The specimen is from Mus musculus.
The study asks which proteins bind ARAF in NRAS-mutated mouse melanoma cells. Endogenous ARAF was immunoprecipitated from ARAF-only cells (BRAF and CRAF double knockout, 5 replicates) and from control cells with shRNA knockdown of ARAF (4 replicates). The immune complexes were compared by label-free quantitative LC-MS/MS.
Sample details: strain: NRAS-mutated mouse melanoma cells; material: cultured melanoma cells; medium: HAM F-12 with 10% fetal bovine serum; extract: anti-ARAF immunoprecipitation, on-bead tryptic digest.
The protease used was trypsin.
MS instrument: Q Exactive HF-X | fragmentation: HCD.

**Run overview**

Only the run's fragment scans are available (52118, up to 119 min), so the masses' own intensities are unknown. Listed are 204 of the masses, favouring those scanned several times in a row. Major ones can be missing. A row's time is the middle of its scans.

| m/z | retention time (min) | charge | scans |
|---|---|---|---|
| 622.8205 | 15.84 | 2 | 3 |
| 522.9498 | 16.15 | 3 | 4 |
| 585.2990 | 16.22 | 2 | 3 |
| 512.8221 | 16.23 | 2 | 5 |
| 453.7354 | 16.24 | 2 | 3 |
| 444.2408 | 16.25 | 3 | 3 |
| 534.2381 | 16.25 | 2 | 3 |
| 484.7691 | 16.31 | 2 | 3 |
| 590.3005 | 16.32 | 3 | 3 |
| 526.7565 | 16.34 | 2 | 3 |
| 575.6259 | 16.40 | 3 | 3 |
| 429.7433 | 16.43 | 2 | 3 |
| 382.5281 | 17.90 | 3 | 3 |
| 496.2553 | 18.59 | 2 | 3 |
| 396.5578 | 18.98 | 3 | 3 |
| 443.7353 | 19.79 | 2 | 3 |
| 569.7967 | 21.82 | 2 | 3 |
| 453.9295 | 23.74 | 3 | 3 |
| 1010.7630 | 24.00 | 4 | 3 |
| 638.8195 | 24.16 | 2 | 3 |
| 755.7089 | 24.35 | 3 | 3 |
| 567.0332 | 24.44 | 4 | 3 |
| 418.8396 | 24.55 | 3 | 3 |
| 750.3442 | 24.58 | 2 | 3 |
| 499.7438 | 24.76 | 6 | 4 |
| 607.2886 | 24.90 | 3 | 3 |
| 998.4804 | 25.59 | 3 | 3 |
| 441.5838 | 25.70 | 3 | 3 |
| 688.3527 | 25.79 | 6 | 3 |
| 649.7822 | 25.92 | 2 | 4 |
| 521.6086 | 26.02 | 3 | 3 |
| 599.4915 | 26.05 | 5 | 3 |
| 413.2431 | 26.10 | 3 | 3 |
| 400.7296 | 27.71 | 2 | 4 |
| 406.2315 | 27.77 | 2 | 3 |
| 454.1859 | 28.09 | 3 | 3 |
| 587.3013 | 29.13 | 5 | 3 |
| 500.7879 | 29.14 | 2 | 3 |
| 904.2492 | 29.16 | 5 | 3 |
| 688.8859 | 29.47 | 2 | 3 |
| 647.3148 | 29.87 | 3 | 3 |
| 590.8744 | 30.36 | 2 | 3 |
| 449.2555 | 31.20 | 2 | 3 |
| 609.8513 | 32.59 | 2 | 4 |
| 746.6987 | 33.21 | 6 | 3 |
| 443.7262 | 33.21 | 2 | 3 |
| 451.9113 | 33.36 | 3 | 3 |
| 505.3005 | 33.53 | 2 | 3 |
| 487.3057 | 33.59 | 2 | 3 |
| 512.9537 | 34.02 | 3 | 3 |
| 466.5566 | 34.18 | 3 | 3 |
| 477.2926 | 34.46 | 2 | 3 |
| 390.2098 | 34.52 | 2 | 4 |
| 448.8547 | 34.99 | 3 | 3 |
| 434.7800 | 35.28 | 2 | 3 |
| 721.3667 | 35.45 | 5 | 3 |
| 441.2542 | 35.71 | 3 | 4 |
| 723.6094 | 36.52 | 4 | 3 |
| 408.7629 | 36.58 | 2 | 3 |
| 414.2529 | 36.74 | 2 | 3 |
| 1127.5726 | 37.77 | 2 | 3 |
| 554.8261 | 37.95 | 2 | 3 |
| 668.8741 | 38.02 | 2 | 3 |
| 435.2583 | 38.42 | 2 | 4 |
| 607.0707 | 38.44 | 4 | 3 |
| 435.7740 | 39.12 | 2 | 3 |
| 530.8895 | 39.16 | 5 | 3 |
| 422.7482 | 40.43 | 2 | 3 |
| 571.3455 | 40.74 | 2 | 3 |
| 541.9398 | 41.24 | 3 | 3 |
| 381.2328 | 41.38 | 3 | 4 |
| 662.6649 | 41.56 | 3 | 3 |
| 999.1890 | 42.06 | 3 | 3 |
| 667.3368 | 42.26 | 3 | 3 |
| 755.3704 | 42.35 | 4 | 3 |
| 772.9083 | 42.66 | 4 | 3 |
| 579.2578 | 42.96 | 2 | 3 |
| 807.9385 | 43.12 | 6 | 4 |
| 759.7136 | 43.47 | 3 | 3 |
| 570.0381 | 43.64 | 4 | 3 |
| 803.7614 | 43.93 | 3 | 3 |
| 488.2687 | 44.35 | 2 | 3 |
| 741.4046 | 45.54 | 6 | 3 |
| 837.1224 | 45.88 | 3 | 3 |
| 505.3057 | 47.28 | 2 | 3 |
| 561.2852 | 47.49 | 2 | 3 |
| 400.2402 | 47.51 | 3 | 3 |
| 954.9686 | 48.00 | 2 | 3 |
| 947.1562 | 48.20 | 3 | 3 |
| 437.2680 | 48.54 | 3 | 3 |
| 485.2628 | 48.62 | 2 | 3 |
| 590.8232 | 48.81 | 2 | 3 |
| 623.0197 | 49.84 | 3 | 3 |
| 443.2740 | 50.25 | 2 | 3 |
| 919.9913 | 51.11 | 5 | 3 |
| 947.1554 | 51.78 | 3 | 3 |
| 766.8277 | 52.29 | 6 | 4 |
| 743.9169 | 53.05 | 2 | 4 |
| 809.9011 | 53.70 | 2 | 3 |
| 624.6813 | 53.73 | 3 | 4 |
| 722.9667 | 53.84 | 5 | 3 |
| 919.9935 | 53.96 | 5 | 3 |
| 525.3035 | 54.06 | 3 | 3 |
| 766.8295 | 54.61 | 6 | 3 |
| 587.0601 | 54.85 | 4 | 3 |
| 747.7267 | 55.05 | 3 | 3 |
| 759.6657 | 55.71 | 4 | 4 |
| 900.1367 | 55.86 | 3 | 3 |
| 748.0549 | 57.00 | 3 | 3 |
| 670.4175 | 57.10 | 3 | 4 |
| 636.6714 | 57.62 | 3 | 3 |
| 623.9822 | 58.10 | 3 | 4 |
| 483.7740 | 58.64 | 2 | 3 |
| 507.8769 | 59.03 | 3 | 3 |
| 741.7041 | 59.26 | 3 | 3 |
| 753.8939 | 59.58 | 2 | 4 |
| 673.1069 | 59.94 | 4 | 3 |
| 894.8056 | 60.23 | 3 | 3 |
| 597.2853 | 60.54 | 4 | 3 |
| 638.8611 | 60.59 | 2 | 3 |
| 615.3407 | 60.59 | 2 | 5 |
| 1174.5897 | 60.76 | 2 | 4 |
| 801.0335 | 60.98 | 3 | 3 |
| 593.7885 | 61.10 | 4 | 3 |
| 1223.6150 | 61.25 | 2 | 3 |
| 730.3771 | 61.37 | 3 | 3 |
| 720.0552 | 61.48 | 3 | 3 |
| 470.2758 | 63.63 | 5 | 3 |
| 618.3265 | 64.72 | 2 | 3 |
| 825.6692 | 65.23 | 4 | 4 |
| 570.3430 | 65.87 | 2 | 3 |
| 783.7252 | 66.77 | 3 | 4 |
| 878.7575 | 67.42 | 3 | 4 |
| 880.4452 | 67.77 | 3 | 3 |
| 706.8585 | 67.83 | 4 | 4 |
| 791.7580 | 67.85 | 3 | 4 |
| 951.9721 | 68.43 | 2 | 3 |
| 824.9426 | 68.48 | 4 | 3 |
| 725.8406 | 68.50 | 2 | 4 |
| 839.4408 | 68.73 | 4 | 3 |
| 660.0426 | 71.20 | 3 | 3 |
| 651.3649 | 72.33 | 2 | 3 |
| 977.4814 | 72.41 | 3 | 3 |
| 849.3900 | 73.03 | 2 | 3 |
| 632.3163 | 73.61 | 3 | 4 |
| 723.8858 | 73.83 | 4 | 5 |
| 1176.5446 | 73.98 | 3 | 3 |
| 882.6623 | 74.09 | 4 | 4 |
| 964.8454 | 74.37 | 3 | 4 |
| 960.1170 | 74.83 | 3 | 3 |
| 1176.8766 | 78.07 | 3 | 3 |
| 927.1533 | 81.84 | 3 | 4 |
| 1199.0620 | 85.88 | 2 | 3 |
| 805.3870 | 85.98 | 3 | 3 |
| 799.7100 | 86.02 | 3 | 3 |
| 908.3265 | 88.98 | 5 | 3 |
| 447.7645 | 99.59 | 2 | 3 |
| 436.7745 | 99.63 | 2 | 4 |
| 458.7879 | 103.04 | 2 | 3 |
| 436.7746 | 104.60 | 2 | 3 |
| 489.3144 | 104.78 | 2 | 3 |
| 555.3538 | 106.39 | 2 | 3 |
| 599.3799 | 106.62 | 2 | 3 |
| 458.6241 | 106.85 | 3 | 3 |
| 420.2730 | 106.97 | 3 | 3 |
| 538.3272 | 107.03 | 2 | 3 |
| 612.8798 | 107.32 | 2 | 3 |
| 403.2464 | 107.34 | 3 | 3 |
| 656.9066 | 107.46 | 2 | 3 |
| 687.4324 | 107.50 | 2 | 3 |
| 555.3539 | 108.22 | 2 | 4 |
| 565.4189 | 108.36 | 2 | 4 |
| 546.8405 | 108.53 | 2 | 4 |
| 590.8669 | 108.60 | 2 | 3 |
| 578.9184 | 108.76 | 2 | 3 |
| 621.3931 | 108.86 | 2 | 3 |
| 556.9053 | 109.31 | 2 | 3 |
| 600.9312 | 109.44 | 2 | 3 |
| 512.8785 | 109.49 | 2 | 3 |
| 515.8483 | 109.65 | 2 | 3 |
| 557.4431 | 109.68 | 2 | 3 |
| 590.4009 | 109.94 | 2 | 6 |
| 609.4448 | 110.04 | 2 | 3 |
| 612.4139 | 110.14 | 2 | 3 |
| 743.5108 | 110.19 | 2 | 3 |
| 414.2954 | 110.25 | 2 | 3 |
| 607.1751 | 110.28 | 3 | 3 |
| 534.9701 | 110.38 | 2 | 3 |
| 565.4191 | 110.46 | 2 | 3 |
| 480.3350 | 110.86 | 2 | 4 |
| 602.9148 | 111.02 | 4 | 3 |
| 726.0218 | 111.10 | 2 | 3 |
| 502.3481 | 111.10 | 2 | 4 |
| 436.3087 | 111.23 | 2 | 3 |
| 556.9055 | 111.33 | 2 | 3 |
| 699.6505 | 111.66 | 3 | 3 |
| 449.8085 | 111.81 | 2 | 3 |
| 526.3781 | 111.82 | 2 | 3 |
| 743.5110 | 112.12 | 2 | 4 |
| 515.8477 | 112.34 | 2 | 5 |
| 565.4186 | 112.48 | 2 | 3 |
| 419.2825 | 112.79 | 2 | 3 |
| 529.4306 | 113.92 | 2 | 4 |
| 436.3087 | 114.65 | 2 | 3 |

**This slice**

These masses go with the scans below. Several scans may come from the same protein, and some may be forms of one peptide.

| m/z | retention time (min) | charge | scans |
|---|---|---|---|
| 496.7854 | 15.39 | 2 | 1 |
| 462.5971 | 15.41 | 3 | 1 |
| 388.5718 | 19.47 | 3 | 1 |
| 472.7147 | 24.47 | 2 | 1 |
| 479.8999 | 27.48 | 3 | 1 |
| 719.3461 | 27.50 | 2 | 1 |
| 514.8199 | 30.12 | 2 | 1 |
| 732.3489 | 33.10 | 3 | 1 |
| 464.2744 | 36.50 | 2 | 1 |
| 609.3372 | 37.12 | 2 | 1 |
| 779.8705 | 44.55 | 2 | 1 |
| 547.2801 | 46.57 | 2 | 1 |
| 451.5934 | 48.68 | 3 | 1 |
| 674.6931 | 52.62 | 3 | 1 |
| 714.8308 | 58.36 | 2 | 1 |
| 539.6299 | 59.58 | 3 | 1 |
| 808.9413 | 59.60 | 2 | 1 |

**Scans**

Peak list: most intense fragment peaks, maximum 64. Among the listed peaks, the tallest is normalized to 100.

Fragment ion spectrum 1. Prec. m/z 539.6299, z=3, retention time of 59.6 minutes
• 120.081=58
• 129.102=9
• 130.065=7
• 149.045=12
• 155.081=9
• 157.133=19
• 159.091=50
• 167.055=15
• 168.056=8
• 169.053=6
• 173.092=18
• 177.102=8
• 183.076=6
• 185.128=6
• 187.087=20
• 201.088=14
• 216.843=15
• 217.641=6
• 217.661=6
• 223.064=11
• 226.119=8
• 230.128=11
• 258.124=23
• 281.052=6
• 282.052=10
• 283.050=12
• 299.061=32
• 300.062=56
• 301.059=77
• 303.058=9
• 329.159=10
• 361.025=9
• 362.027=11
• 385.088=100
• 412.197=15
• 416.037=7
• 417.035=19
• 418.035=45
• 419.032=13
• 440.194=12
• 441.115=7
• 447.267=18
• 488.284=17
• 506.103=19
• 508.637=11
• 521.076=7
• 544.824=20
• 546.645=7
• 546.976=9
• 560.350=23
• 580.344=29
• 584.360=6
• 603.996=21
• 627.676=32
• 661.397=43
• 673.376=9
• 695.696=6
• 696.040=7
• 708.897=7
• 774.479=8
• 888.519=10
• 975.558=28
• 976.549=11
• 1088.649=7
Sequences that fit:
1) EAAWAISNLTISGRK, very strong
Protein: Importin subunit alpha-4 (Kpna3, O35344) (or a close relative)
What each peak is:
• 120.081=58 [unknown]
• 129.102=9 [y1-H2O]
• 130.065=7 [unknown]
• 149.045=12 [unknown]
• 155.081=9 [unknown]
• 157.133=19 [unknown]
• 159.091=50 [W immonium]
• 167.055=15 [unknown]
• 168.056=8 [unknown]
• 169.053=6 [unknown]
• 173.092=18 [a2]
• 177.102=8 [unknown]
• 183.076=6 [b2-H2O]
• 185.128=6 [unknown]
• 187.087=20 [unknown]
• 201.088=14 [b2]
• 216.843=15 [unknown]
• 217.641=6 [unknown]
• 217.661=6 [unknown]
• 223.064=11 [unknown]
• 226.119=8 [unknown]
• 230.128=11 [unknown]
• 258.124=23 [unknown]
• 281.052=6 [unknown]
• 282.052=10 [unknown]
• 283.050=12 [unknown]
• 299.061=32 [unknown]
• 300.062=56 [unknown]
• 301.059=77 [unknown]
• 303.058=9 [unknown]
• 329.159=10 [internal-AAW]
• 361.025=9 [unknown]
• 362.027=11 [unknown]
• 385.088=100 [unknown]
• 412.197=15 [unknown]
• 416.037=7 [unknown]
• 417.035=19 [unknown]
• 418.035=45 [unknown]
• 419.032=13 [unknown]
• 440.194=12 [b4-H2O]
• 441.115=7 [unknown]
• 447.267=18 [y4]
• 488.284=17 [y9²⁺]
• 506.103=19 [unknown]
• 508.637=11 [unknown]
• 521.076=7 [unknown]
• 544.824=20 [y10²⁺]
• 546.645=7 [unknown]
• 546.976=9 [unknown]
• 560.350=23 [y5]
• 580.344=29 [y11²⁺]
• 584.360=6 [unknown]
• 603.996=21 [unknown]
• 627.676=32 [unknown]
• 661.397=43 [y6]
• 673.376=9 [y12²⁺]
• 695.696=6 [unknown]
• 696.040=7 [unknown]
• 708.897=7 [y13²⁺]
• 774.479=8 [y7]
• 888.519=10 [y8]
• 975.558=28 [y9]
• 976.549=11 [unknown]
• 1088.649=7 [y10]

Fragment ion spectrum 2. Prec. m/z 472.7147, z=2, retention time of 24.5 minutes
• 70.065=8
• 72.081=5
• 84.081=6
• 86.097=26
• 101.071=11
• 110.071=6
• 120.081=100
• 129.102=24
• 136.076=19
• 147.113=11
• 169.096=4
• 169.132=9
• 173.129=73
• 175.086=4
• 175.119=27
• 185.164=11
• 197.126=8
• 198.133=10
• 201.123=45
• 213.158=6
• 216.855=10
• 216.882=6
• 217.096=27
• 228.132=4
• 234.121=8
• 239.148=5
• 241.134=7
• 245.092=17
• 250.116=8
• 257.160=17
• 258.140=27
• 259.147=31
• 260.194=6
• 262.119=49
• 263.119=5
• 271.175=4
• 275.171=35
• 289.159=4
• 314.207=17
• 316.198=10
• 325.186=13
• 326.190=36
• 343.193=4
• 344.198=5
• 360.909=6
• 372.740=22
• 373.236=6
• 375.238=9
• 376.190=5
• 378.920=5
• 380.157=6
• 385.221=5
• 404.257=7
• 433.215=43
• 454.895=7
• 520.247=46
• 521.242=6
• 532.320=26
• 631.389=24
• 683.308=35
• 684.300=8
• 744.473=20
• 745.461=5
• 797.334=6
Sequences that fit:
1) FNYSGSGGR, very strong
Protein: Interleukin enhancer-binding factor 3 (Ilf3, Q9Z1X4)
What each peak is:
• 70.065=8 [unknown]
• 72.081=5 [unknown]
• 84.081=6 [unknown]
• 86.097=26 [unknown]
• 101.071=11 [unknown]
• 110.071=6 [unknown]
• 120.081=100 [F immonium]
• 129.102=24 [unknown]
• 136.076=19 [Y immonium]
• 147.113=11 [unknown]
• 169.096=4 [unknown]
• 169.132=9 [unknown]
• 173.129=73 [unknown]
• 175.086=4 [unknown]
• 175.119=27 [y1]
• 185.164=11 [unknown]
• 197.126=8 [unknown]
• 198.133=10 [unknown]
• 201.123=45 [unknown]
• 213.158=6 [unknown]
• 216.855=10 [unknown]
• 216.882=6 [unknown]
• 217.096=27 [unknown]
• 228.132=4 [unknown]
• 234.121=8 [a2]
• 239.148=5 [unknown]
• 241.134=7 [unknown]
• 245.092=17 [b2-NH3]
• 250.116=8 [unknown]
• 257.160=17 [unknown]
• 258.140=27 [unknown]
• 259.147=31 [unknown]
• 260.194=6 [unknown]
• 262.119=49 [b2]
• 263.119=5 [unknown]
• 271.175=4 [unknown]
• 275.171=35 [unknown]
• 289.159=4 [y3]
• 314.207=17 [unknown]
• 316.198=10 [unknown]
• 325.186=13 [unknown]
• 326.190=36 [unknown]
• 343.193=4 [unknown]
• 344.198=5 [unknown]
• 360.909=6 [unknown]
• 372.740=22 [unknown]
• 373.236=6 [unknown]
• 375.238=9 [unknown]
• 376.190=5 [y4]
• 378.920=5 [unknown]
• 380.157=6 [unknown]
• 385.221=5 [unknown]
• 404.257=7 [unknown]
• 433.215=43 [y5]
• 454.895=7 [unknown]
• 520.247=46 [y6]
• 521.242=6 [unknown]
• 532.320=26 [unknown]
• 631.389=24 [unknown]
• 683.308=35 [y7]
• 684.300=8 [unknown]
• 744.473=20 [unknown]
• 745.461=5 [unknown]
• 797.334=6 [unknown]

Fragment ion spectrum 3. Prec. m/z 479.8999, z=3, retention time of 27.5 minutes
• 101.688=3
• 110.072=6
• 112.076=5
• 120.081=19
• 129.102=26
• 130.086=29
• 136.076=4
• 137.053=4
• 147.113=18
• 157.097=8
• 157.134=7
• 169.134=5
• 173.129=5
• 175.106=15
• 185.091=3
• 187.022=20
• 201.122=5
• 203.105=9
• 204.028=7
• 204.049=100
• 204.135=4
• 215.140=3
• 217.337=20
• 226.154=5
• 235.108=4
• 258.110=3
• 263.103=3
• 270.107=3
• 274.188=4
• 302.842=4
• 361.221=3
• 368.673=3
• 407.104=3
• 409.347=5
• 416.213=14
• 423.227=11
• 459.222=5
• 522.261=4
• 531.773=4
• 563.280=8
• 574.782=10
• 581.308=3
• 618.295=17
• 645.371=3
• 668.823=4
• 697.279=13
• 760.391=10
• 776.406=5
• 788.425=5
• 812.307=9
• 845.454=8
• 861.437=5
Sequences that fit:
1) TTSSTDGPKFPGDK, very strong
Protein: CCR4-NOT transcription complex subunit 2 (Cnot2, Q8C5L3)
What each peak is:
• 101.688=3 [unknown]
• 110.072=6 [unknown]
• 112.076=5 [unknown]
• 120.081=19 [F immonium]
• 129.102=26 [y1-H2O]
• 130.086=29 [y1-NH3]
• 136.076=4 [unknown]
• 137.053=4 [unknown]
• 147.113=18 [y1]
• 157.097=8 [unknown]
• 157.134=7 [unknown]
• 169.134=5 [unknown]
• 173.129=5 [unknown]
• 175.106=15 [a2]
• 185.091=3 [b2-H2O]
• 187.022=20 [unknown]
• 201.122=5 [unknown]
• 203.105=9 [b2]
• 204.028=7 [unknown]
• 204.049=100 [unknown]
• 204.135=4 [unknown]
• 215.140=3 [unknown]
• 217.337=20 [unknown]
• 226.154=5 [unknown]
• 235.108=4 [unknown]
• 258.110=3 [unknown]
• 263.103=3 [unknown]
• 270.107=3 [internal-DGP]
• 274.188=4 [unknown]
• 302.842=4 [unknown]
• 361.221=3 [unknown]
• 368.673=3 [unknown]
• 407.104=3 [unknown]
• 409.347=5 [unknown]
• 416.213=14 [y4]
• 423.227=11 [y8²⁺]
• 459.222=5 [unknown]
• 522.261=4 [y10-H2O²⁺]
• 531.773=4 [unknown]
• 563.280=8 [y5]
• 574.782=10 [y11²⁺]
• 581.308=3 [unknown]
• 618.295=17 [y12²⁺]
• 645.371=3 [unknown]
• 668.823=4 [y13²⁺]
• 697.279=13 [unknown]
• 760.391=10 [unknown]
• 776.406=5 [unknown]
• 788.425=5 [y7]
• 812.307=9 [unknown]
• 845.454=8 [y8]
• 861.437=5 [unknown]

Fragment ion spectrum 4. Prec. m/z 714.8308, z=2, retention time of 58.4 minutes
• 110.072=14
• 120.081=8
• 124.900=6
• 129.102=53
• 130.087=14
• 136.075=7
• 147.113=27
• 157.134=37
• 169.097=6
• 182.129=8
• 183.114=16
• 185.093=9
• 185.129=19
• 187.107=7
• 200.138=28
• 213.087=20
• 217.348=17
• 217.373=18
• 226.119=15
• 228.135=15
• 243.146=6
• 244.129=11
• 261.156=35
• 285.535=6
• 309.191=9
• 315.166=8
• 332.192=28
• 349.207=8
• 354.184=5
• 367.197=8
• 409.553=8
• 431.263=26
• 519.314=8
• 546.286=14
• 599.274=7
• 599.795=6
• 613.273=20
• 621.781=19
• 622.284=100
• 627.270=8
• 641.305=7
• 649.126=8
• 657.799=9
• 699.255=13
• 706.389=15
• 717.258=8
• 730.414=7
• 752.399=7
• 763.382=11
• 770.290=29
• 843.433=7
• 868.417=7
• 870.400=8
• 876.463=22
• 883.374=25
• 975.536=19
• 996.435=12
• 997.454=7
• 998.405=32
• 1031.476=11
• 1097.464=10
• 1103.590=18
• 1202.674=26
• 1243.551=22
Sequences that fit:
1) LAPDYDALDVANK with an aluminium ion in place of three protons (+23.958 Da) (unlocalised), strong
Protein: Large ribosomal subunit protein uL23 (Rpl23a, P62751)
What each peak is:
• 110.072=14 [unknown]
• 120.081=8 [unknown]
• 124.900=6 [unknown]
• 129.102=53 [y1-H2O]
• 130.087=14 [y1-NH3]
• 136.075=7 [Y immonium]
• 147.113=27 [y1]
• 157.134=37 [a2]
• 169.097=6 [unknown]
• 182.129=8 [unknown]
• 183.114=16 [unknown]
• 185.093=9 [unknown]
• 185.129=19 [b2]
• 187.107=7 [unknown]
• 200.138=28 [unknown]
• 213.087=20 [unknown]
• 217.348=17 [unknown]
• 217.373=18 [unknown]
• 226.119=15 [unknown]
• 228.135=15 [unknown]
• 243.146=6 [y2-H2O]
• 244.129=11 [y2-NH3]
• 261.156=35 [y2]
• 285.535=6 [unknown]
• 309.191=9 [unknown]
• 315.166=8 [y3-NH3]
• 332.192=28 [y3]
• 349.207=8 [unknown]
• 354.184=5 [unknown]
• 367.197=8 [unknown]
• 409.553=8 [unknown]
• 431.263=26 [y4]
• 519.314=8 [unknown]
• 546.286=14 [y5]
• 599.274=7 [unknown]
• 599.795=6 [unknown]
• 613.273=20 [unknown]
• 621.781=19 [unknown]
• 622.284=100 [unknown]
• 627.270=8 [unknown]
• 641.305=7 [unknown]
• 649.126=8 [unknown]
• 657.799=9 [unknown]
• 699.255=13 [b6]
• 706.389=15 [unknown]
• 717.258=8 [unknown]
• 730.414=7 [y7]
• 752.399=7 [unknown]
• 763.382=11 [unknown]
• 770.290=29 [b7]
• 843.433=7 [unknown]
• 868.417=7 [unknown]
• 870.400=8 [unknown]
• 876.463=22 [unknown]
• 883.374=25 [b8]
• 975.536=19 [unknown]
• 996.435=12 [unknown]
• 997.454=7 [unknown]
• 998.405=32 [b9]
• 1031.476=11 [unknown]
• 1097.464=10 [b10]
• 1103.590=18 [unknown]
• 1202.674=26 [unknown]
• 1243.551=22 [unknown]

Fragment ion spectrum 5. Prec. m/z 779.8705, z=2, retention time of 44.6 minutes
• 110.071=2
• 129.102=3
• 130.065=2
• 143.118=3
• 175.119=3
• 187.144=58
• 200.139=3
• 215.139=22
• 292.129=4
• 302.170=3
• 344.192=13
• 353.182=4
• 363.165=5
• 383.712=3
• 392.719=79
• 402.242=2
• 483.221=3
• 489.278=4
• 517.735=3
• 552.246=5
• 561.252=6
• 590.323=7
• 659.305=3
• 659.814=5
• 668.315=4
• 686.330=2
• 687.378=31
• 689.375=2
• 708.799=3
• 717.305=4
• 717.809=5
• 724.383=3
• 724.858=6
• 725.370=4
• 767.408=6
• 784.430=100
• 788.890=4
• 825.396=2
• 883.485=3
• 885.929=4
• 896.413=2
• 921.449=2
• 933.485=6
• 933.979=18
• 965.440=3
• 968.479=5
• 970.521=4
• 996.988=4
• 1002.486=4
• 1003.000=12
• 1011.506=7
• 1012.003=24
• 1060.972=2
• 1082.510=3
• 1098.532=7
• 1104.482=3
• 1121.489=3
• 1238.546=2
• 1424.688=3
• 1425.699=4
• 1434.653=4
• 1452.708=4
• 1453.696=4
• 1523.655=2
Sequences that fit: none found

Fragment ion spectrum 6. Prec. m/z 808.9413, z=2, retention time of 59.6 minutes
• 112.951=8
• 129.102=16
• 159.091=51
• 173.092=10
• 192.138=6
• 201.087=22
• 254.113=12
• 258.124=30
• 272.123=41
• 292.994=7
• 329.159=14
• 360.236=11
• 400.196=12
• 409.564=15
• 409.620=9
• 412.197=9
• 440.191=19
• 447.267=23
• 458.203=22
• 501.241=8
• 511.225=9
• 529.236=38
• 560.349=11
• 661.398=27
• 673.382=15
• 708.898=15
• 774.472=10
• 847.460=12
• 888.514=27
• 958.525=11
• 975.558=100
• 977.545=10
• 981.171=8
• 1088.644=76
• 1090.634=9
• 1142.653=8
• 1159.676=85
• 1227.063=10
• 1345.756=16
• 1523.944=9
Same neutral mass as scan 1, in a different charge state and at about the same time. The peaks in common include scan 1's b2, y4, y5, y6, y9, y10, y12²⁺ and y13²⁺.
Sequences that fit:
1) EAAWAISNLTISGRK, very strong
Protein: Importin subunit alpha-4 (Kpna3, O35344) (or a close relative)
What each peak is:
• 112.951=8 [unknown]
• 129.102=16 [y1-H2O]
• 159.091=51 [W immonium]
• 173.092=10 [a2]
• 192.138=6 [unknown]
• 201.087=22 [b2]
• 254.113=12 [b3-H2O]
• 258.124=30 [internal-AW]
• 272.123=41 [b3]
• 292.994=7 [unknown]
• 329.159=14 [internal-AAW]
• 360.236=11 [y3]
• 400.196=12 [internal-AAWA]
• 409.564=15 [unknown]
• 409.620=9 [unknown]
• 412.197=9 [unknown]
• 440.191=19 [b4-H2O]
• 447.267=23 [y4]
• 458.203=22 [b4]
• 501.241=8 [a5]
• 511.225=9 [b5-H2O]
• 529.236=38 [b5]
• 560.349=11 [y5]
• 661.398=27 [y6]
• 673.382=15 [y12²⁺]
• 708.898=15 [y13²⁺]
• 774.472=10 [unknown]
• 847.460=12 [unknown]
• 888.514=27 [unknown]
• 958.525=11 [y9-NH3]
• 975.558=100 [y9]
• 977.545=10 [unknown]
• 981.171=8 [unknown]
• 1088.644=76 [y10]
• 1090.634=9 [unknown]
• 1142.653=8 [y11-NH3]
• 1159.676=85 [y11]
• 1227.063=10 [unknown]
• 1345.756=16 [y12]
• 1523.944=9 [unknown]

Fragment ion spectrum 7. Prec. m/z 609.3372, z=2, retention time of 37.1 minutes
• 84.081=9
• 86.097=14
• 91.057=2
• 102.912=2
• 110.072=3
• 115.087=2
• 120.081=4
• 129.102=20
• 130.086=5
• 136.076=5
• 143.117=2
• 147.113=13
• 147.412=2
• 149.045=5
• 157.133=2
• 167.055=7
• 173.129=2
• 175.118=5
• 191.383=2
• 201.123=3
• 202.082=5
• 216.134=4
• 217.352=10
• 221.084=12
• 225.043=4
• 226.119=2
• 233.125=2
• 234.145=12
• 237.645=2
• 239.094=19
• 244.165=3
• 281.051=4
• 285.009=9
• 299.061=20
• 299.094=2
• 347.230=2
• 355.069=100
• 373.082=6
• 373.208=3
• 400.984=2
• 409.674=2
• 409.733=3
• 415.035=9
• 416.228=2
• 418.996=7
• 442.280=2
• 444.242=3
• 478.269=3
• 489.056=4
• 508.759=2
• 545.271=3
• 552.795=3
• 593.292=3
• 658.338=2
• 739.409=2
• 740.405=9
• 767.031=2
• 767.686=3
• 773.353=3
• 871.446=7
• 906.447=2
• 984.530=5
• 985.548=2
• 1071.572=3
Sequences that fit:
1) INQRLDMLSK, very strong
Protein: A-kinase anchor protein 8 (Akap8, Q9DBR0)
What each peak is:
• 84.081=9 [K-NH3 immonium]
• 86.097=14 [L/I immonium]
• 91.057=2 [unknown]
• 102.912=2 [unknown]
• 110.072=3 [unknown]
• 115.087=2 [unknown]
• 120.081=4 [unknown]
• 129.102=20 [y1-H2O]
• 130.086=5 [y1-NH3]
• 136.076=5 [unknown]
• 143.117=2 [unknown]
• 147.113=13 [y1]
• 147.412=2 [unknown]
• 149.045=5 [unknown]
• 157.133=2 [unknown]
• 167.055=7 [unknown]
• 173.129=2 [unknown]
• 175.118=5 [unknown]
• 191.383=2 [unknown]
• 201.123=3 [unknown]
• 202.082=5 [unknown]
• 216.134=4 [y2-H2O]
• 217.352=10 [unknown]
• 221.084=12 [unknown]
• 225.043=4 [unknown]
• 226.119=2 [unknown]
• 233.125=2 [unknown]
• 234.145=12 [y2]
• 237.645=2 [unknown]
• 239.094=19 [unknown]
• 244.165=3 [unknown]
• 281.051=4 [unknown]
• 285.009=9 [unknown]
• 299.061=20 [unknown]
• 299.094=2 [unknown]
• 347.230=2 [y3]
• 355.069=100 [unknown]
• 373.082=6 [unknown]
• 373.208=3 [unknown]
• 400.984=2 [unknown]
• 409.674=2 [unknown]
• 409.733=3 [unknown]
• 415.035=9 [unknown]
• 416.228=2 [unknown]
• 418.996=7 [unknown]
• 442.280=2 [unknown]
• 444.242=3 [unknown]
• 478.269=3 [y4]
• 489.056=4 [unknown]
• 508.759=2 [unknown]
• 545.271=3 [unknown]
• 552.795=3 [y9²⁺]
• 593.292=3 [y5]
• 658.338=2 [unknown]
• 739.409=2 [unknown]
• 740.405=9 [b6]
• 767.031=2 [unknown]
• 767.686=3 [unknown]
• 773.353=3 [unknown]
• 871.446=7 [b7]
• 906.447=2 [unknown]
• 984.530=5 [b8]
• 985.548=2 [unknown]
• 1071.572=3 [unknown]

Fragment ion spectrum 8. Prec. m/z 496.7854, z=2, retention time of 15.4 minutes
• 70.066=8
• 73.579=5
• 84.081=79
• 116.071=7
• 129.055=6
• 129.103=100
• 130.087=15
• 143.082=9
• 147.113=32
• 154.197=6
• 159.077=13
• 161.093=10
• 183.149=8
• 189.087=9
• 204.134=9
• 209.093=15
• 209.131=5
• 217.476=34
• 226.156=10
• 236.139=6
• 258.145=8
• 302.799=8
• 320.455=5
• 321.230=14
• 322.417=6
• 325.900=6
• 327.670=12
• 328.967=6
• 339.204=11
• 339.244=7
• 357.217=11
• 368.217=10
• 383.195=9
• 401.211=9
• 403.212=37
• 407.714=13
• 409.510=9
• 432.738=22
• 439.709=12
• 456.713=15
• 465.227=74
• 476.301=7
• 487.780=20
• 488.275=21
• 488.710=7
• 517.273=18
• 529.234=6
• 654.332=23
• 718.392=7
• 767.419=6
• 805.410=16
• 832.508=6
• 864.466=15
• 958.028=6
Sequences that fit:
1) KPLHGGQQK, very strong
Protein: Interleukin enhancer-binding factor 3 (Ilf3, Q9Z1X4)
What each peak is:
• 70.066=8 [P immonium]
• 73.579=5 [unknown]
• 84.081=79 [K-NH3 immonium]
• 116.071=7 [unknown]
• 129.055=6 [unknown]
• 129.103=100 [y1-H2O]
• 130.087=15 [y1-NH3]
• 143.082=9 [unknown]
• 147.113=32 [y1]
• 154.197=6 [unknown]
• 159.077=13 [unknown]
• 161.093=10 [unknown]
• 183.149=8 [unknown]
• 189.087=9 [unknown]
• 204.134=9 [unknown]
• 209.093=15 [unknown]
• 209.131=5 [b2-NH3]
• 217.476=34 [unknown]
• 226.156=10 [b2]
• 236.139=6 [unknown]
• 258.145=8 [y2-NH3]
• 302.799=8 [unknown]
• 320.455=5 [unknown]
• 321.230=14 [b3-H2O]
• 322.417=6 [unknown]
• 325.900=6 [unknown]
• 327.670=12 [y6²⁺]
• 328.967=6 [unknown]
• 339.204=11 [unknown]
• 339.244=7 [b3]
• 357.217=11 [unknown]
• 368.217=10 [unknown]
• 383.195=9 [unknown]
• 401.211=9 [unknown]
• 403.212=37 [unknown]
• 407.714=13 [unknown]
• 409.510=9 [unknown]
• 432.738=22 [y8²⁺]
• 439.709=12 [unknown]
• 456.713=15 [unknown]
• 465.227=74 [unknown]
• 476.301=7 [b4]
• 487.780=20 [prec-H2O²⁺]
• 488.275=21 [prec-NH3²⁺]
• 488.710=7 [unknown]
• 517.273=18 [y5]
• 529.234=6 [unknown]
• 654.332=23 [y6]
• 718.392=7 [b7]
• 767.419=6 [y7]
• 805.410=16 [unknown]
• 832.508=6 [unknown]
• 864.466=15 [y8]
• 958.028=6 [unknown]

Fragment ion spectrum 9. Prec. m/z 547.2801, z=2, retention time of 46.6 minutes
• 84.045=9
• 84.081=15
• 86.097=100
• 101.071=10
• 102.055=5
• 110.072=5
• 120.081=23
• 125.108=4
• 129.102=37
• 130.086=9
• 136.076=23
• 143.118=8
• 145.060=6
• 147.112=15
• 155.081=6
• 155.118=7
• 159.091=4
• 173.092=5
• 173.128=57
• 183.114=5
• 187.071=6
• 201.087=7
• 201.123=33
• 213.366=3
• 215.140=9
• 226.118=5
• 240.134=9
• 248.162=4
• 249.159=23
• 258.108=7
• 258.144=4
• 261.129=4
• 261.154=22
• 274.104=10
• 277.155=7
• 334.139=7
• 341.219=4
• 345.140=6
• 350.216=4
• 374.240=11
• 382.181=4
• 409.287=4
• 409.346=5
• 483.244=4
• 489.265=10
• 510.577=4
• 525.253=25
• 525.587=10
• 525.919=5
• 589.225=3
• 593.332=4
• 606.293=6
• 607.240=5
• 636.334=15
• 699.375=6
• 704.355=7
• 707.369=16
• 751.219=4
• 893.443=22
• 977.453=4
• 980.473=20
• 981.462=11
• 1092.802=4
Sequences that fit:
1) LSGEAFDINK, very strong
Protein: Gem-associated protein 5 (Gemin5, Q8BX17)
What each peak is:
• 84.045=9 [E-H2O immonium]
• 84.081=15 [K-NH3 immonium]
• 86.097=100 [L/I immonium]
• 101.071=10 [unknown]
• 102.055=5 [E immonium]
• 110.072=5 [unknown]
• 120.081=23 [F immonium]
• 125.108=4 [unknown]
• 129.102=37 [y1-H2O]
• 130.086=9 [y1-NH3]
• 136.076=23 [unknown]
• 143.118=8 [unknown]
• 145.060=6 [internal-SG]
• 147.112=15 [y1]
• 155.081=6 [unknown]
• 155.118=7 [unknown]
• 159.091=4 [unknown]
• 173.092=5 [internal-EA-CO]
• 173.128=57 [a2]
• 183.114=5 [b2-H2O]
• 187.071=6 [internal-GE]
• 201.087=7 [internal-EA]
• 201.123=33 [b2]
• 213.366=3 [unknown]
• 215.140=9 [unknown]
• 226.118=5 [unknown]
• 240.134=9 [b3-H2O]
• 248.162=4 [unknown]
• 249.159=23 [unknown]
• 258.108=7 [internal-GEA]
• 258.144=4 [b3]
• 261.129=4 [unknown]
• 261.154=22 [y2]
• 274.104=10 [internal-SGE]
• 277.155=7 [unknown]
• 334.139=7 [internal-AFD]
• 341.219=4 [unknown]
• 345.140=6 [internal-SGEA]
• 350.216=4 [unknown]
• 374.240=11 [y3]
• 382.181=4 [unknown]
• 409.287=4 [unknown]
• 409.346=5 [unknown]
• 483.244=4 [unknown]
• 489.265=10 [y4]
• 510.577=4 [unknown]
• 525.253=25 [unknown]
• 525.587=10 [unknown]
• 525.919=5 [unknown]
• 589.225=3 [unknown]
• 593.332=4 [unknown]
• 606.293=6 [unknown]
• 607.240=5 [unknown]
• 636.334=15 [y5]
• 699.375=6 [unknown]
• 704.355=7 [unknown]
• 707.369=16 [y6]
• 751.219=4 [unknown]
• 893.443=22 [y8]
• 977.453=4 [unknown]
• 980.473=20 [y9]
• 981.462=11 [unknown]
• 1092.802=4 [unknown]

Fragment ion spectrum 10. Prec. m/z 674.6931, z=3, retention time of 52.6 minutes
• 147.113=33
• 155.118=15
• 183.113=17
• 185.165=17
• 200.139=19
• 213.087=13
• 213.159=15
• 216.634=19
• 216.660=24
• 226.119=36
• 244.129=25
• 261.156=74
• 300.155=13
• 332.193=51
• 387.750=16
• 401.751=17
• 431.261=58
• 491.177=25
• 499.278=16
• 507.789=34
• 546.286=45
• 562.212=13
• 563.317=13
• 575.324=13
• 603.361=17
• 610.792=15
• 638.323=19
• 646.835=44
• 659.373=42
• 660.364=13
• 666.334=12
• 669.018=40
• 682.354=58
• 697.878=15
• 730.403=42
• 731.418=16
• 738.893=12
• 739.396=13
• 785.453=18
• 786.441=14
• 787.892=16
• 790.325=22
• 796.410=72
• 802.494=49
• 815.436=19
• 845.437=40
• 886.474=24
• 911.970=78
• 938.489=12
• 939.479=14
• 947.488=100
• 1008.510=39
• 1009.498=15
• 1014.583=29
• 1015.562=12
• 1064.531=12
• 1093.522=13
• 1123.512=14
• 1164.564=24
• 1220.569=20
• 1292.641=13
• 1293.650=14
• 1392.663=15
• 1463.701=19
Relative to scan 4, the neutral mass is about 593.41 Da heavier. The peaks in common include that scan's y1, y2, y3, y4, y5 and y7.
Sequences that fit:
1) KAYVRLAPDYDALDVANK, very strong
Protein: Large ribosomal subunit protein uL23 (Rpl23a, P62751)
What each peak is:
• 147.113=33 [y1]
• 155.118=15 [unknown]
• 183.113=17 [b2-NH3]
• 185.165=17 [unknown]
• 200.139=19 [b2]
• 213.087=13 [internal-PD]
• 213.159=15 [unknown]
• 216.634=19 [unknown]
• 216.660=24 [unknown]
• 226.119=36 [unknown]
• 244.129=25 [y2-NH3]
• 261.156=74 [y2]
• 300.155=13 [internal-DAL]
• 332.193=51 [y3]
• 387.750=16 [unknown]
• 401.751=17 [b7²⁺]
• 431.261=58 [y4]
• 491.177=25 [internal-PDYD]
• 499.278=16 [b9-NH3²⁺]
• 507.789=34 [b9²⁺]
• 546.286=45 [y5]
• 562.212=13 [internal-PDYDA]
• 563.317=13 [unknown]
• 575.324=13 [unknown]
• 603.361=17 [unknown]
• 610.792=15 [y11²⁺]
• 638.323=19 [b11-NH3²⁺]
• 646.835=44 [b11²⁺]
• 659.373=42 [y6]
• 660.364=13 [unknown]
• 666.334=12 [unknown]
• 669.018=40 [prec-NH3³⁺]
• 682.354=58 [b12²⁺]
• 697.878=15 [unknown]
• 730.403=42 [y7]
• 731.418=16 [unknown]
• 738.893=12 [b13²⁺]
• 739.396=13 [b13²⁺ isotope]
• 785.453=18 [unknown]
• 786.441=14 [unknown]
• 787.892=16 [b14-NH3²⁺]
• 790.325=22 [unknown]
• 796.410=72 [b14²⁺]
• 802.494=49 [b7]
• 815.436=19 [unknown]
• 845.437=40 [y8]
• 886.474=24 [unknown]
• 911.970=78 [y16²⁺]
• 938.489=12 [b17²⁺]
• 939.479=14 [unknown]
• 947.488=100 [y17²⁺]
• 1008.510=39 [unknown]
• 1009.498=15 [unknown]
• 1014.583=29 [b9]
• 1015.562=12 [unknown]
• 1064.531=12 [unknown]
• 1093.522=13 [unknown]
• 1123.512=14 [unknown]
• 1164.564=24 [unknown]
• 1220.569=20 [y11]
• 1292.641=13 [unknown]
• 1293.650=14 [unknown]
• 1392.663=15 [unknown]
• 1463.701=19 [unknown]

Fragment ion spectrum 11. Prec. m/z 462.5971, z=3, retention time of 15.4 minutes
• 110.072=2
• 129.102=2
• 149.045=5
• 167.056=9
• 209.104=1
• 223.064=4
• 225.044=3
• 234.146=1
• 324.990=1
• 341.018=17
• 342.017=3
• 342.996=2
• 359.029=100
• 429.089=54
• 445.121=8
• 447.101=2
Sequences that fit:
1) HAGKKPLHGGQQK, weak
Protein: Interleukin enhancer-binding factor 3 (Ilf3, Q9Z1X4), if the peptide is right
What each peak is:
• 110.072=2 [H immonium]
• 129.102=2 [y1-H2O]
• 149.045=5 [unknown]
• 167.056=9 [unknown]
• 209.104=1 [b2]
• 223.064=4 [unknown]
• 225.044=3 [unknown]
• 234.146=1 [unknown]
• 324.990=1 [unknown]
• 341.018=17 [unknown]
• 342.017=3 [unknown]
• 342.996=2 [unknown]
• 359.029=100 [unknown]
• 429.089=54 [unknown]
• 445.121=8 [unknown]
• 447.101=2 [unknown]

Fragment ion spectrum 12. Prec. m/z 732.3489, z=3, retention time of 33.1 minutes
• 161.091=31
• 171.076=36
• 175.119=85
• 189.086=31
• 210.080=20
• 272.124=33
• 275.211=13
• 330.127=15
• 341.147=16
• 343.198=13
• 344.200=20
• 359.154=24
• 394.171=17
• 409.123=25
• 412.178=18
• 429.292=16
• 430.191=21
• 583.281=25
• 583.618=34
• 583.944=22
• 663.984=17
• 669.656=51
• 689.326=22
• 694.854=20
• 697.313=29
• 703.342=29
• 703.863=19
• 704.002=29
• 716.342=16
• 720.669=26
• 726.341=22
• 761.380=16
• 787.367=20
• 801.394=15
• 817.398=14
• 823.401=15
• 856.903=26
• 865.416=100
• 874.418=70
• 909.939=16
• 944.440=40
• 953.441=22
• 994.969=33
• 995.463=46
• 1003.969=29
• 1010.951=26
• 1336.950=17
Sequences that fit:
1) STTSAPEDEISNRYPRTDR, strong
Protein: PRKC apoptosis WT1 regulator protein (Pawr, Q925B0)
What each peak is:
• 161.091=31 [a2]
• 171.076=36 [b2-H2O]
• 175.119=85 [y1]
• 189.086=31 [b2]
• 210.080=20 [unknown]
• 272.124=33 [b3-H2O]
• 275.211=13 [unknown]
• 330.127=15 [unknown]
• 341.147=16 [unknown]
• 343.198=13 [unknown]
• 344.200=20 [unknown]
• 359.154=24 [b4-H2O]
• 394.171=17 [unknown]
• 409.123=25 [unknown]
• 412.178=18 [unknown]
• 429.292=16 [unknown]
• 430.191=21 [b5-H2O]
• 583.281=25 [unknown]
• 583.618=34 [unknown]
• 583.944=22 [unknown]
• 663.984=17 [unknown]
• 669.656=51 [y17³⁺]
• 689.326=22 [unknown]
• 694.854=20 [y11-H2O²⁺]
• 697.313=29 [unknown]
• 703.342=29 [unknown]
• 703.863=19 [y11²⁺]
• 704.002=29 [unknown]
• 716.342=16 [unknown]
• 720.669=26 [unknown]
• 726.341=22 [prec-H2O³⁺]
• 761.380=16 [y12²⁺]
• 787.367=20 [unknown]
• 801.394=15 [unknown]
• 817.398=14 [unknown]
• 823.401=15 [unknown]
• 856.903=26 [unknown]
• 865.416=100 [y14-H2O²⁺]
• 874.418=70 [y14²⁺]
• 909.939=16 [y15²⁺]
• 944.440=40 [b17-H2O²⁺]
• 953.441=22 [b17²⁺]
• 994.969=33 [y17-H2O²⁺]
• 995.463=46 [y17-NH3²⁺]
• 1003.969=29 [y17²⁺]
• 1010.951=26 [b18²⁺]
• 1336.950=17 [unknown]

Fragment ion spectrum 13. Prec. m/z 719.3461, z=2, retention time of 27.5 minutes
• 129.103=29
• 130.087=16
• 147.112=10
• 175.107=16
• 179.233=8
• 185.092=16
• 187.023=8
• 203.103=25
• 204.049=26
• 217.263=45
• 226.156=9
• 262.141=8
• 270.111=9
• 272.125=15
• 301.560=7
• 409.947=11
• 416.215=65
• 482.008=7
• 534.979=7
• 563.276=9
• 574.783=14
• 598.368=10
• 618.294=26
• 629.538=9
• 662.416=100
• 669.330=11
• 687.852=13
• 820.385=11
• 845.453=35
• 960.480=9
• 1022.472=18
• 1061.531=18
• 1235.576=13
The same neutral mass as scan 3, at another charge and at about the same time. Shared peaks include that scan's b2, y1, y4, y5, y8, y11²⁺ and y12²⁺.
Sequences that fit:
1) TTSSTDGPKFPGDK, very strong
Protein: CCR4-NOT transcription complex subunit 2 (Cnot2, Q8C5L3)
What each peak is:
• 129.103=29 [y1-H2O]
• 130.087=16 [y1-NH3]
• 147.112=10 [y1]
• 175.107=16 [a2]
• 179.233=8 [unknown]
• 185.092=16 [b2-H2O]
• 187.023=8 [unknown]
• 203.103=25 [b2]
• 204.049=26 [unknown]
• 217.263=45 [unknown]
• 226.156=9 [internal-PK]
• 262.141=8 [y2]
• 270.111=9 [internal-DGP]
• 272.125=15 [b3-H2O]
• 301.560=7 [unknown]
• 409.947=11 [unknown]
• 416.215=65 [y4]
• 482.008=7 [unknown]
• 534.979=7 [unknown]
• 563.276=9 [y5]
• 574.783=14 [y11²⁺]
• 598.368=10 [unknown]
• 618.294=26 [y12²⁺]
• 629.538=9 [unknown]
• 662.416=100 [unknown]
• 669.330=11 [unknown]
• 687.852=13 [unknown]
• 820.385=11 [unknown]
• 845.453=35 [y8]
• 960.480=9 [y9]
• 1022.472=18 [b10]
• 1061.531=18 [y10]
• 1235.576=13 [y12]

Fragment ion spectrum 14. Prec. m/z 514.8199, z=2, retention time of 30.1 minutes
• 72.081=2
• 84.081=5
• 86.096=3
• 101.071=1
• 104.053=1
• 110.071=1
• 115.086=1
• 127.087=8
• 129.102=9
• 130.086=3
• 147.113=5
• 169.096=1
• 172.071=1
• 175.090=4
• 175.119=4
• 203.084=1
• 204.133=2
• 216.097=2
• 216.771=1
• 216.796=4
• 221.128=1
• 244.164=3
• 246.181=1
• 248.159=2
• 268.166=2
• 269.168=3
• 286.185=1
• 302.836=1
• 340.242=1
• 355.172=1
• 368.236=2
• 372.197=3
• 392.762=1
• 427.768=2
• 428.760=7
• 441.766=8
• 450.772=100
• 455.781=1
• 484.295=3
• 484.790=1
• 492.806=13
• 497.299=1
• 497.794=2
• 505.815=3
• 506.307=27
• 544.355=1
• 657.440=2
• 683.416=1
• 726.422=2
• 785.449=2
Sequences that fit:
1) RQSLQIKR, strong
Protein: Ligand dependent nuclear receptor corepressor-like (Lcorl, A0A571BEC4)
What each peak is:
• 72.081=2 [unknown]
• 84.081=5 [K-NH3 immonium]
• 86.096=3 [L/I immonium]
• 101.071=1 [Q immonium]
• 104.053=1 [unknown]
• 110.071=1 [unknown]
• 115.086=1 [unknown]
• 127.087=8 [unknown]
• 129.102=9 [unknown]
• 130.086=3 [unknown]
• 147.113=5 [unknown]
• 169.096=1 [unknown]
• 172.071=1 [unknown]
• 175.090=4 [unknown]
• 175.119=4 [y1]
• 203.084=1 [unknown]
• 204.133=2 [unknown]
• 216.097=2 [unknown]
• 216.771=1 [unknown]
• 216.796=4 [unknown]
• 221.128=1 [unknown]
• 244.164=3 [unknown]
• 246.181=1 [unknown]
• 248.159=2 [unknown]
• 268.166=2 [unknown]
• 269.168=3 [unknown]
• 286.185=1 [y2-NH3]
• 302.836=1 [unknown]
• 340.242=1 [unknown]
• 355.172=1 [b3-NH3]
• 368.236=2 [unknown]
• 372.197=3 [b3]
• 392.762=1 [unknown]
• 427.768=2 [b7²⁺]
• 428.760=7 [unknown]
• 441.766=8 [unknown]
• 450.772=100 [unknown]
• 455.781=1 [unknown]
• 484.295=3 [unknown]
• 484.790=1 [unknown]
• 492.806=13 [unknown]
• 497.299=1 [unknown]
• 497.794=2 [unknown]
• 505.815=3 [prec-H2O²⁺]
• 506.307=27 [prec-NH3²⁺]
• 544.355=1 [y4]
• 657.440=2 [y5]
• 683.416=1 [unknown]
• 726.422=2 [b6]
• 785.449=2 [unknown]

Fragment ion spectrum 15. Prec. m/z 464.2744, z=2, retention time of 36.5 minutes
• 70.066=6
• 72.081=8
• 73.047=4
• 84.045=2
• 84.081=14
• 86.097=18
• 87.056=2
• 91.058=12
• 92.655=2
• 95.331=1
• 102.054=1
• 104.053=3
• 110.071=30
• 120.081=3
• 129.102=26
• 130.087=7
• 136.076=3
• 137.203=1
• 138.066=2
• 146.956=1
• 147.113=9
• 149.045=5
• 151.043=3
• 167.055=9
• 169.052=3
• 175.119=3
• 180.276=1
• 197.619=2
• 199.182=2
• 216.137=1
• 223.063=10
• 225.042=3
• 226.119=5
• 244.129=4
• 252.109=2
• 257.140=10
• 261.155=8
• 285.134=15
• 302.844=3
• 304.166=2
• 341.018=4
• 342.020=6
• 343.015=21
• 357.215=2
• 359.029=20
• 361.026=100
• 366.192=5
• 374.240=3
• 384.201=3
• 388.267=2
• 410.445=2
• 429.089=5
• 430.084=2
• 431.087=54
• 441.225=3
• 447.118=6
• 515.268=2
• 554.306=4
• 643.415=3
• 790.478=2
Sequences that fit:
1) HFVGILNK, very strong
Protein: DNA-directed RNA polymerase I subunit RPA49 (Polr1e, Q8K202)
What each peak is:
• 70.066=6 [unknown]
• 72.081=8 [V immonium]
• 73.047=4 [unknown]
• 84.045=2 [unknown]
• 84.081=14 [K-NH3 immonium]
• 86.097=18 [L/I immonium]
• 87.056=2 [N immonium]
• 91.058=12 [unknown]
• 92.655=2 [unknown]
• 95.331=1 [unknown]
• 102.054=1 [unknown]
• 104.053=3 [unknown]
• 110.071=30 [H immonium]
• 120.081=3 [F immonium]
• 129.102=26 [y1-H2O]
• 130.087=7 [y1-NH3]
• 136.076=3 [unknown]
• 137.203=1 [unknown]
• 138.066=2 [unknown]
• 146.956=1 [unknown]
• 147.113=9 [y1]
• 149.045=5 [unknown]
• 151.043=3 [unknown]
• 167.055=9 [unknown]
• 169.052=3 [unknown]
• 175.119=3 [unknown]
• 180.276=1 [unknown]
• 197.619=2 [unknown]
• 199.182=2 [unknown]
• 216.137=1 [unknown]
• 223.063=10 [unknown]
• 225.042=3 [unknown]
• 226.119=5 [unknown]
• 244.129=4 [y2-NH3]
• 252.109=2 [unknown]
• 257.140=10 [a2]
• 261.155=8 [y2]
• 285.134=15 [b2]
• 302.844=3 [unknown]
• 304.166=2 [internal-FVG]
• 341.018=4 [unknown]
• 342.020=6 [unknown]
• 343.015=21 [unknown]
• 357.215=2 [y3-NH3]
• 359.029=20 [unknown]
• 361.026=100 [unknown]
• 366.192=5 [b3-H2O]
• 374.240=3 [y3]
• 384.201=3 [b3]
• 388.267=2 [unknown]
• 410.445=2 [unknown]
• 429.089=5 [unknown]
• 430.084=2 [unknown]
• 431.087=54 [unknown]
• 441.225=3 [b4]
• 447.118=6 [unknown]
• 515.268=2 [unknown]
• 554.306=4 [b5]
• 643.415=3 [y6]
• 790.478=2 [y7]

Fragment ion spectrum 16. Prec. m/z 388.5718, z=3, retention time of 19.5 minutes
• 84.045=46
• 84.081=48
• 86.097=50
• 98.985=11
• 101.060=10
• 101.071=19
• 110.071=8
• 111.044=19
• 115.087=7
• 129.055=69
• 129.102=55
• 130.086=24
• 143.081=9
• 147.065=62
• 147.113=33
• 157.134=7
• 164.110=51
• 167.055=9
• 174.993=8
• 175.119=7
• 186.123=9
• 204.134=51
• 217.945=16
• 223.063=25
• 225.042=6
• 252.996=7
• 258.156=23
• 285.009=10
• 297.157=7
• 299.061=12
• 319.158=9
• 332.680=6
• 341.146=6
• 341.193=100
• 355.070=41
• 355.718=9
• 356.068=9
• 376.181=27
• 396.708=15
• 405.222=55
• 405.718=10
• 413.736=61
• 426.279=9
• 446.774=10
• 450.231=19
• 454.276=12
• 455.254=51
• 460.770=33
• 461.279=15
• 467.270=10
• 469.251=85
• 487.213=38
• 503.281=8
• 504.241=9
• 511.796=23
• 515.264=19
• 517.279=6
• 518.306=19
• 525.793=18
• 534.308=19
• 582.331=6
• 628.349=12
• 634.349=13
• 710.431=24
Sequences that fit:
1) RTPVPVRGGPK, strong
Protein: Interleukin enhancer-binding factor 3 (Ilf3, Q9Z1X4)
What each peak is:
• 84.045=46 [unknown]
• 84.081=48 [K-NH3 immonium]
• 86.097=50 [unknown]
• 98.985=11 [unknown]
• 101.060=10 [unknown]
• 101.071=19 [unknown]
• 110.071=8 [unknown]
• 111.044=19 [unknown]
• 115.087=7 [unknown]
• 129.055=69 [unknown]
• 129.102=55 [y1-H2O]
• 130.086=24 [y1-NH3]
• 143.081=9 [unknown]
• 147.065=62 [unknown]
• 147.113=33 [y1]
• 157.134=7 [unknown]
• 164.110=51 [unknown]
• 167.055=9 [unknown]
• 174.993=8 [unknown]
• 175.119=7 [unknown]
• 186.123=9 [unknown]
• 204.134=51 [unknown]
• 217.945=16 [unknown]
• 223.063=25 [unknown]
• 225.042=6 [unknown]
• 252.996=7 [unknown]
• 258.156=23 [b2]
• 285.009=10 [unknown]
• 297.157=7 [unknown]
• 299.061=12 [unknown]
• 319.158=9 [unknown]
• 332.680=6 [unknown]
• 341.146=6 [unknown]
• 341.193=100 [unknown]
• 355.070=41 [unknown]
• 355.718=9 [y7²⁺]
• 356.068=9 [unknown]
• 376.181=27 [unknown]
• 396.708=15 [unknown]
• 405.222=55 [unknown]
• 405.718=10 [unknown]
• 413.736=61 [unknown]
• 426.279=9 [a4]
• 446.774=10 [unknown]
• 450.231=19 [unknown]
• 454.276=12 [b4]
• 455.254=51 [unknown]
• 460.770=33 [b9²⁺]
• 461.279=15 [unknown]
• 467.270=10 [unknown]
• 469.251=85 [unknown]
• 487.213=38 [unknown]
• 503.281=8 [unknown]
• 504.241=9 [unknown]
• 511.796=23 [unknown]
• 515.264=19 [unknown]
• 517.279=6 [unknown]
• 518.306=19 [unknown]
• 525.793=18 [unknown]
• 534.308=19 [b5-NH3]
• 582.331=6 [unknown]
• 628.349=12 [unknown]
• 634.349=13 [unknown]
• 710.431=24 [y7]

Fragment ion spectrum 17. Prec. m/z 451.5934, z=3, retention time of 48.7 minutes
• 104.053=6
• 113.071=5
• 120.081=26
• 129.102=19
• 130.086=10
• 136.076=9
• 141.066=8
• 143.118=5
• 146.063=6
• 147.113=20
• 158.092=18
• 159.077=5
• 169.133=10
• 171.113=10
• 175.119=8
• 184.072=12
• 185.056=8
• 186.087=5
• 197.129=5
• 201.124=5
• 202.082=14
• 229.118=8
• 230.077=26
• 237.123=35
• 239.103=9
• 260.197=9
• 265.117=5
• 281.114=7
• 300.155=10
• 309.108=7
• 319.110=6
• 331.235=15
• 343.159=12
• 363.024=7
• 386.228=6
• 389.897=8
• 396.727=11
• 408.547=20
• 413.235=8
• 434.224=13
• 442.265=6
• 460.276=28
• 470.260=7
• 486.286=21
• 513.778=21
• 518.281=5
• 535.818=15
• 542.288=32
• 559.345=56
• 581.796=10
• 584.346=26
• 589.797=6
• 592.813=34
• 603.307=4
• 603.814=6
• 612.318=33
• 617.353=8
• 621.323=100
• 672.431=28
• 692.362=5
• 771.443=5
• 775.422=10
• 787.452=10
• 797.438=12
Sequences that fit:
1) NAPVSLPELTRR, strong
Protein: Gem-associated protein 5 (Gemin5, Q8BX17)
What each peak is:
• 104.053=6 [unknown]
• 113.071=5 [unknown]
• 120.081=26 [unknown]
• 129.102=19 [unknown]
• 130.086=10 [unknown]
• 136.076=9 [unknown]
• 141.066=8 [unknown]
• 143.118=5 [unknown]
• 146.063=6 [unknown]
• 147.113=20 [unknown]
• 158.092=18 [a2]
• 159.077=5 [unknown]
• 169.133=10 [unknown]
• 171.113=10 [unknown]
• 175.119=8 [y1]
• 184.072=12 [unknown]
• 185.056=8 [unknown]
• 186.087=5 [b2]
• 197.129=5 [unknown]
• 201.124=5 [unknown]
• 202.082=14 [unknown]
• 229.118=8 [unknown]
• 230.077=26 [unknown]
• 237.123=35 [unknown]
• 239.103=9 [unknown]
• 260.197=9 [unknown]
• 265.117=5 [unknown]
• 281.114=7 [unknown]
• 300.155=10 [unknown]
• 309.108=7 [unknown]
• 319.110=6 [unknown]
• 331.235=15 [unknown]
• 343.159=12 [unknown]
• 363.024=7 [unknown]
• 386.228=6 [y6²⁺]
• 389.897=8 [y10³⁺]
• 396.727=11 [unknown]
• 408.547=20 [unknown]
• 413.235=8 [unknown]
• 434.224=13 [unknown]
• 442.265=6 [unknown]
• 460.276=28 [unknown]
• 470.260=7 [unknown]
• 486.286=21 [y8²⁺]
• 513.778=21 [unknown]
• 518.281=5 [unknown]
• 535.818=15 [y9²⁺]
• 542.288=32 [unknown]
• 559.345=56 [unknown]
• 581.796=10 [unknown]
• 584.346=26 [y10²⁺]
• 589.797=6 [unknown]
• 592.813=34 [unknown]
• 603.307=4 [unknown]
• 603.814=6 [unknown]
• 612.318=33 [unknown]
• 617.353=8 [unknown]
• 621.323=100 [unknown]
• 672.431=28 [unknown]
• 692.362=5 [unknown]
• 771.443=5 [y6]
• 775.422=10 [unknown]
• 787.452=10 [unknown]
• 797.438=12 [unknown]
Further peaks fit a co-eluting peptide: NDLVEALK/2 at m/z 451.25, with 147.113 (y1), 230.077 (b2), 260.197 (y2), 331.235 (y3), 343.159 (b3), 460.276 (y4), 559.345 (y5), 672.431 (y6), 787.452 (y7)

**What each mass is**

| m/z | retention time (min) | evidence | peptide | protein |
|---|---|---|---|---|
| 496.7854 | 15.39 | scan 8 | KPLHGGQQK | Ilf3 |
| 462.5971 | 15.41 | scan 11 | HAGKKPLHGGQQK (uncertain) | Ilf3, if the peptide is right |
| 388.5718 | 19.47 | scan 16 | RTPVPVRGGPK | Ilf3 |
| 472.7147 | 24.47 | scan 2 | FNYSGSGGR | Ilf3 |
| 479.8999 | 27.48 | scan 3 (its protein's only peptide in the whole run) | TTSSTDGPKFPGDK | Cnot2 (rests on one peptide) |
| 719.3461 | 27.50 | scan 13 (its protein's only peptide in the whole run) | TTSSTDGPKFPGDK | Cnot2 (rests on one peptide) |
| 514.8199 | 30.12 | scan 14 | RQSLQIKR | Lcorl |
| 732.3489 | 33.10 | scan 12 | STTSAPEDEISNRYPRTDR | Pawr |
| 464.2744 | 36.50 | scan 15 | HFVGILNK | Polr1e |
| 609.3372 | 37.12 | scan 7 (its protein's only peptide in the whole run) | INQRLDMLSK | Akap8 (rests on one peptide) |
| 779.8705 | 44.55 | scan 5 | unlabelled | - |
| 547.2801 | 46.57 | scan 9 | LSGEAFDINK | Gemin5 |
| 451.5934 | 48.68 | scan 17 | NAPVSLPELTRR | Gemin5 |
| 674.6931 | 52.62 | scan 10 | KAYVRLAPDYDALDVANK | Rpl23a |
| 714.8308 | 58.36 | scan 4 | LAPDYDALDVANK with an aluminium ion in place of three protons (+23.958 Da) (unlocalised) | Rpl23a |
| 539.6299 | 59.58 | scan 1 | EAAWAISNLTISGRK | Kpna3 (or a close relative) |
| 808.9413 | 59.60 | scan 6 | EAAWAISNLTISGRK | Kpna3 (or a close relative) |

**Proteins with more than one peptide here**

- Scans 2, 8 and 16: 3 peptides of Interleukin enhancer-binding factor 3 (Ilf3, Q9Z1X4). These scans cover residues 603-613, 735-743 and 809-817 of its 898 residues. Scan 11 may belong here too.
- Scans 4 and 10: 2 peptides of Large ribosomal subunit protein uL23 (Rpl23a, P62751). These scans cover residues 135-152 of its 156 residues.
- Scans 9 and 17: 2 peptides of Gem-associated protein 5 (Gemin5, Q8BX17). These scans cover residues 515-524 and 1420-1431 of its 1502 residues.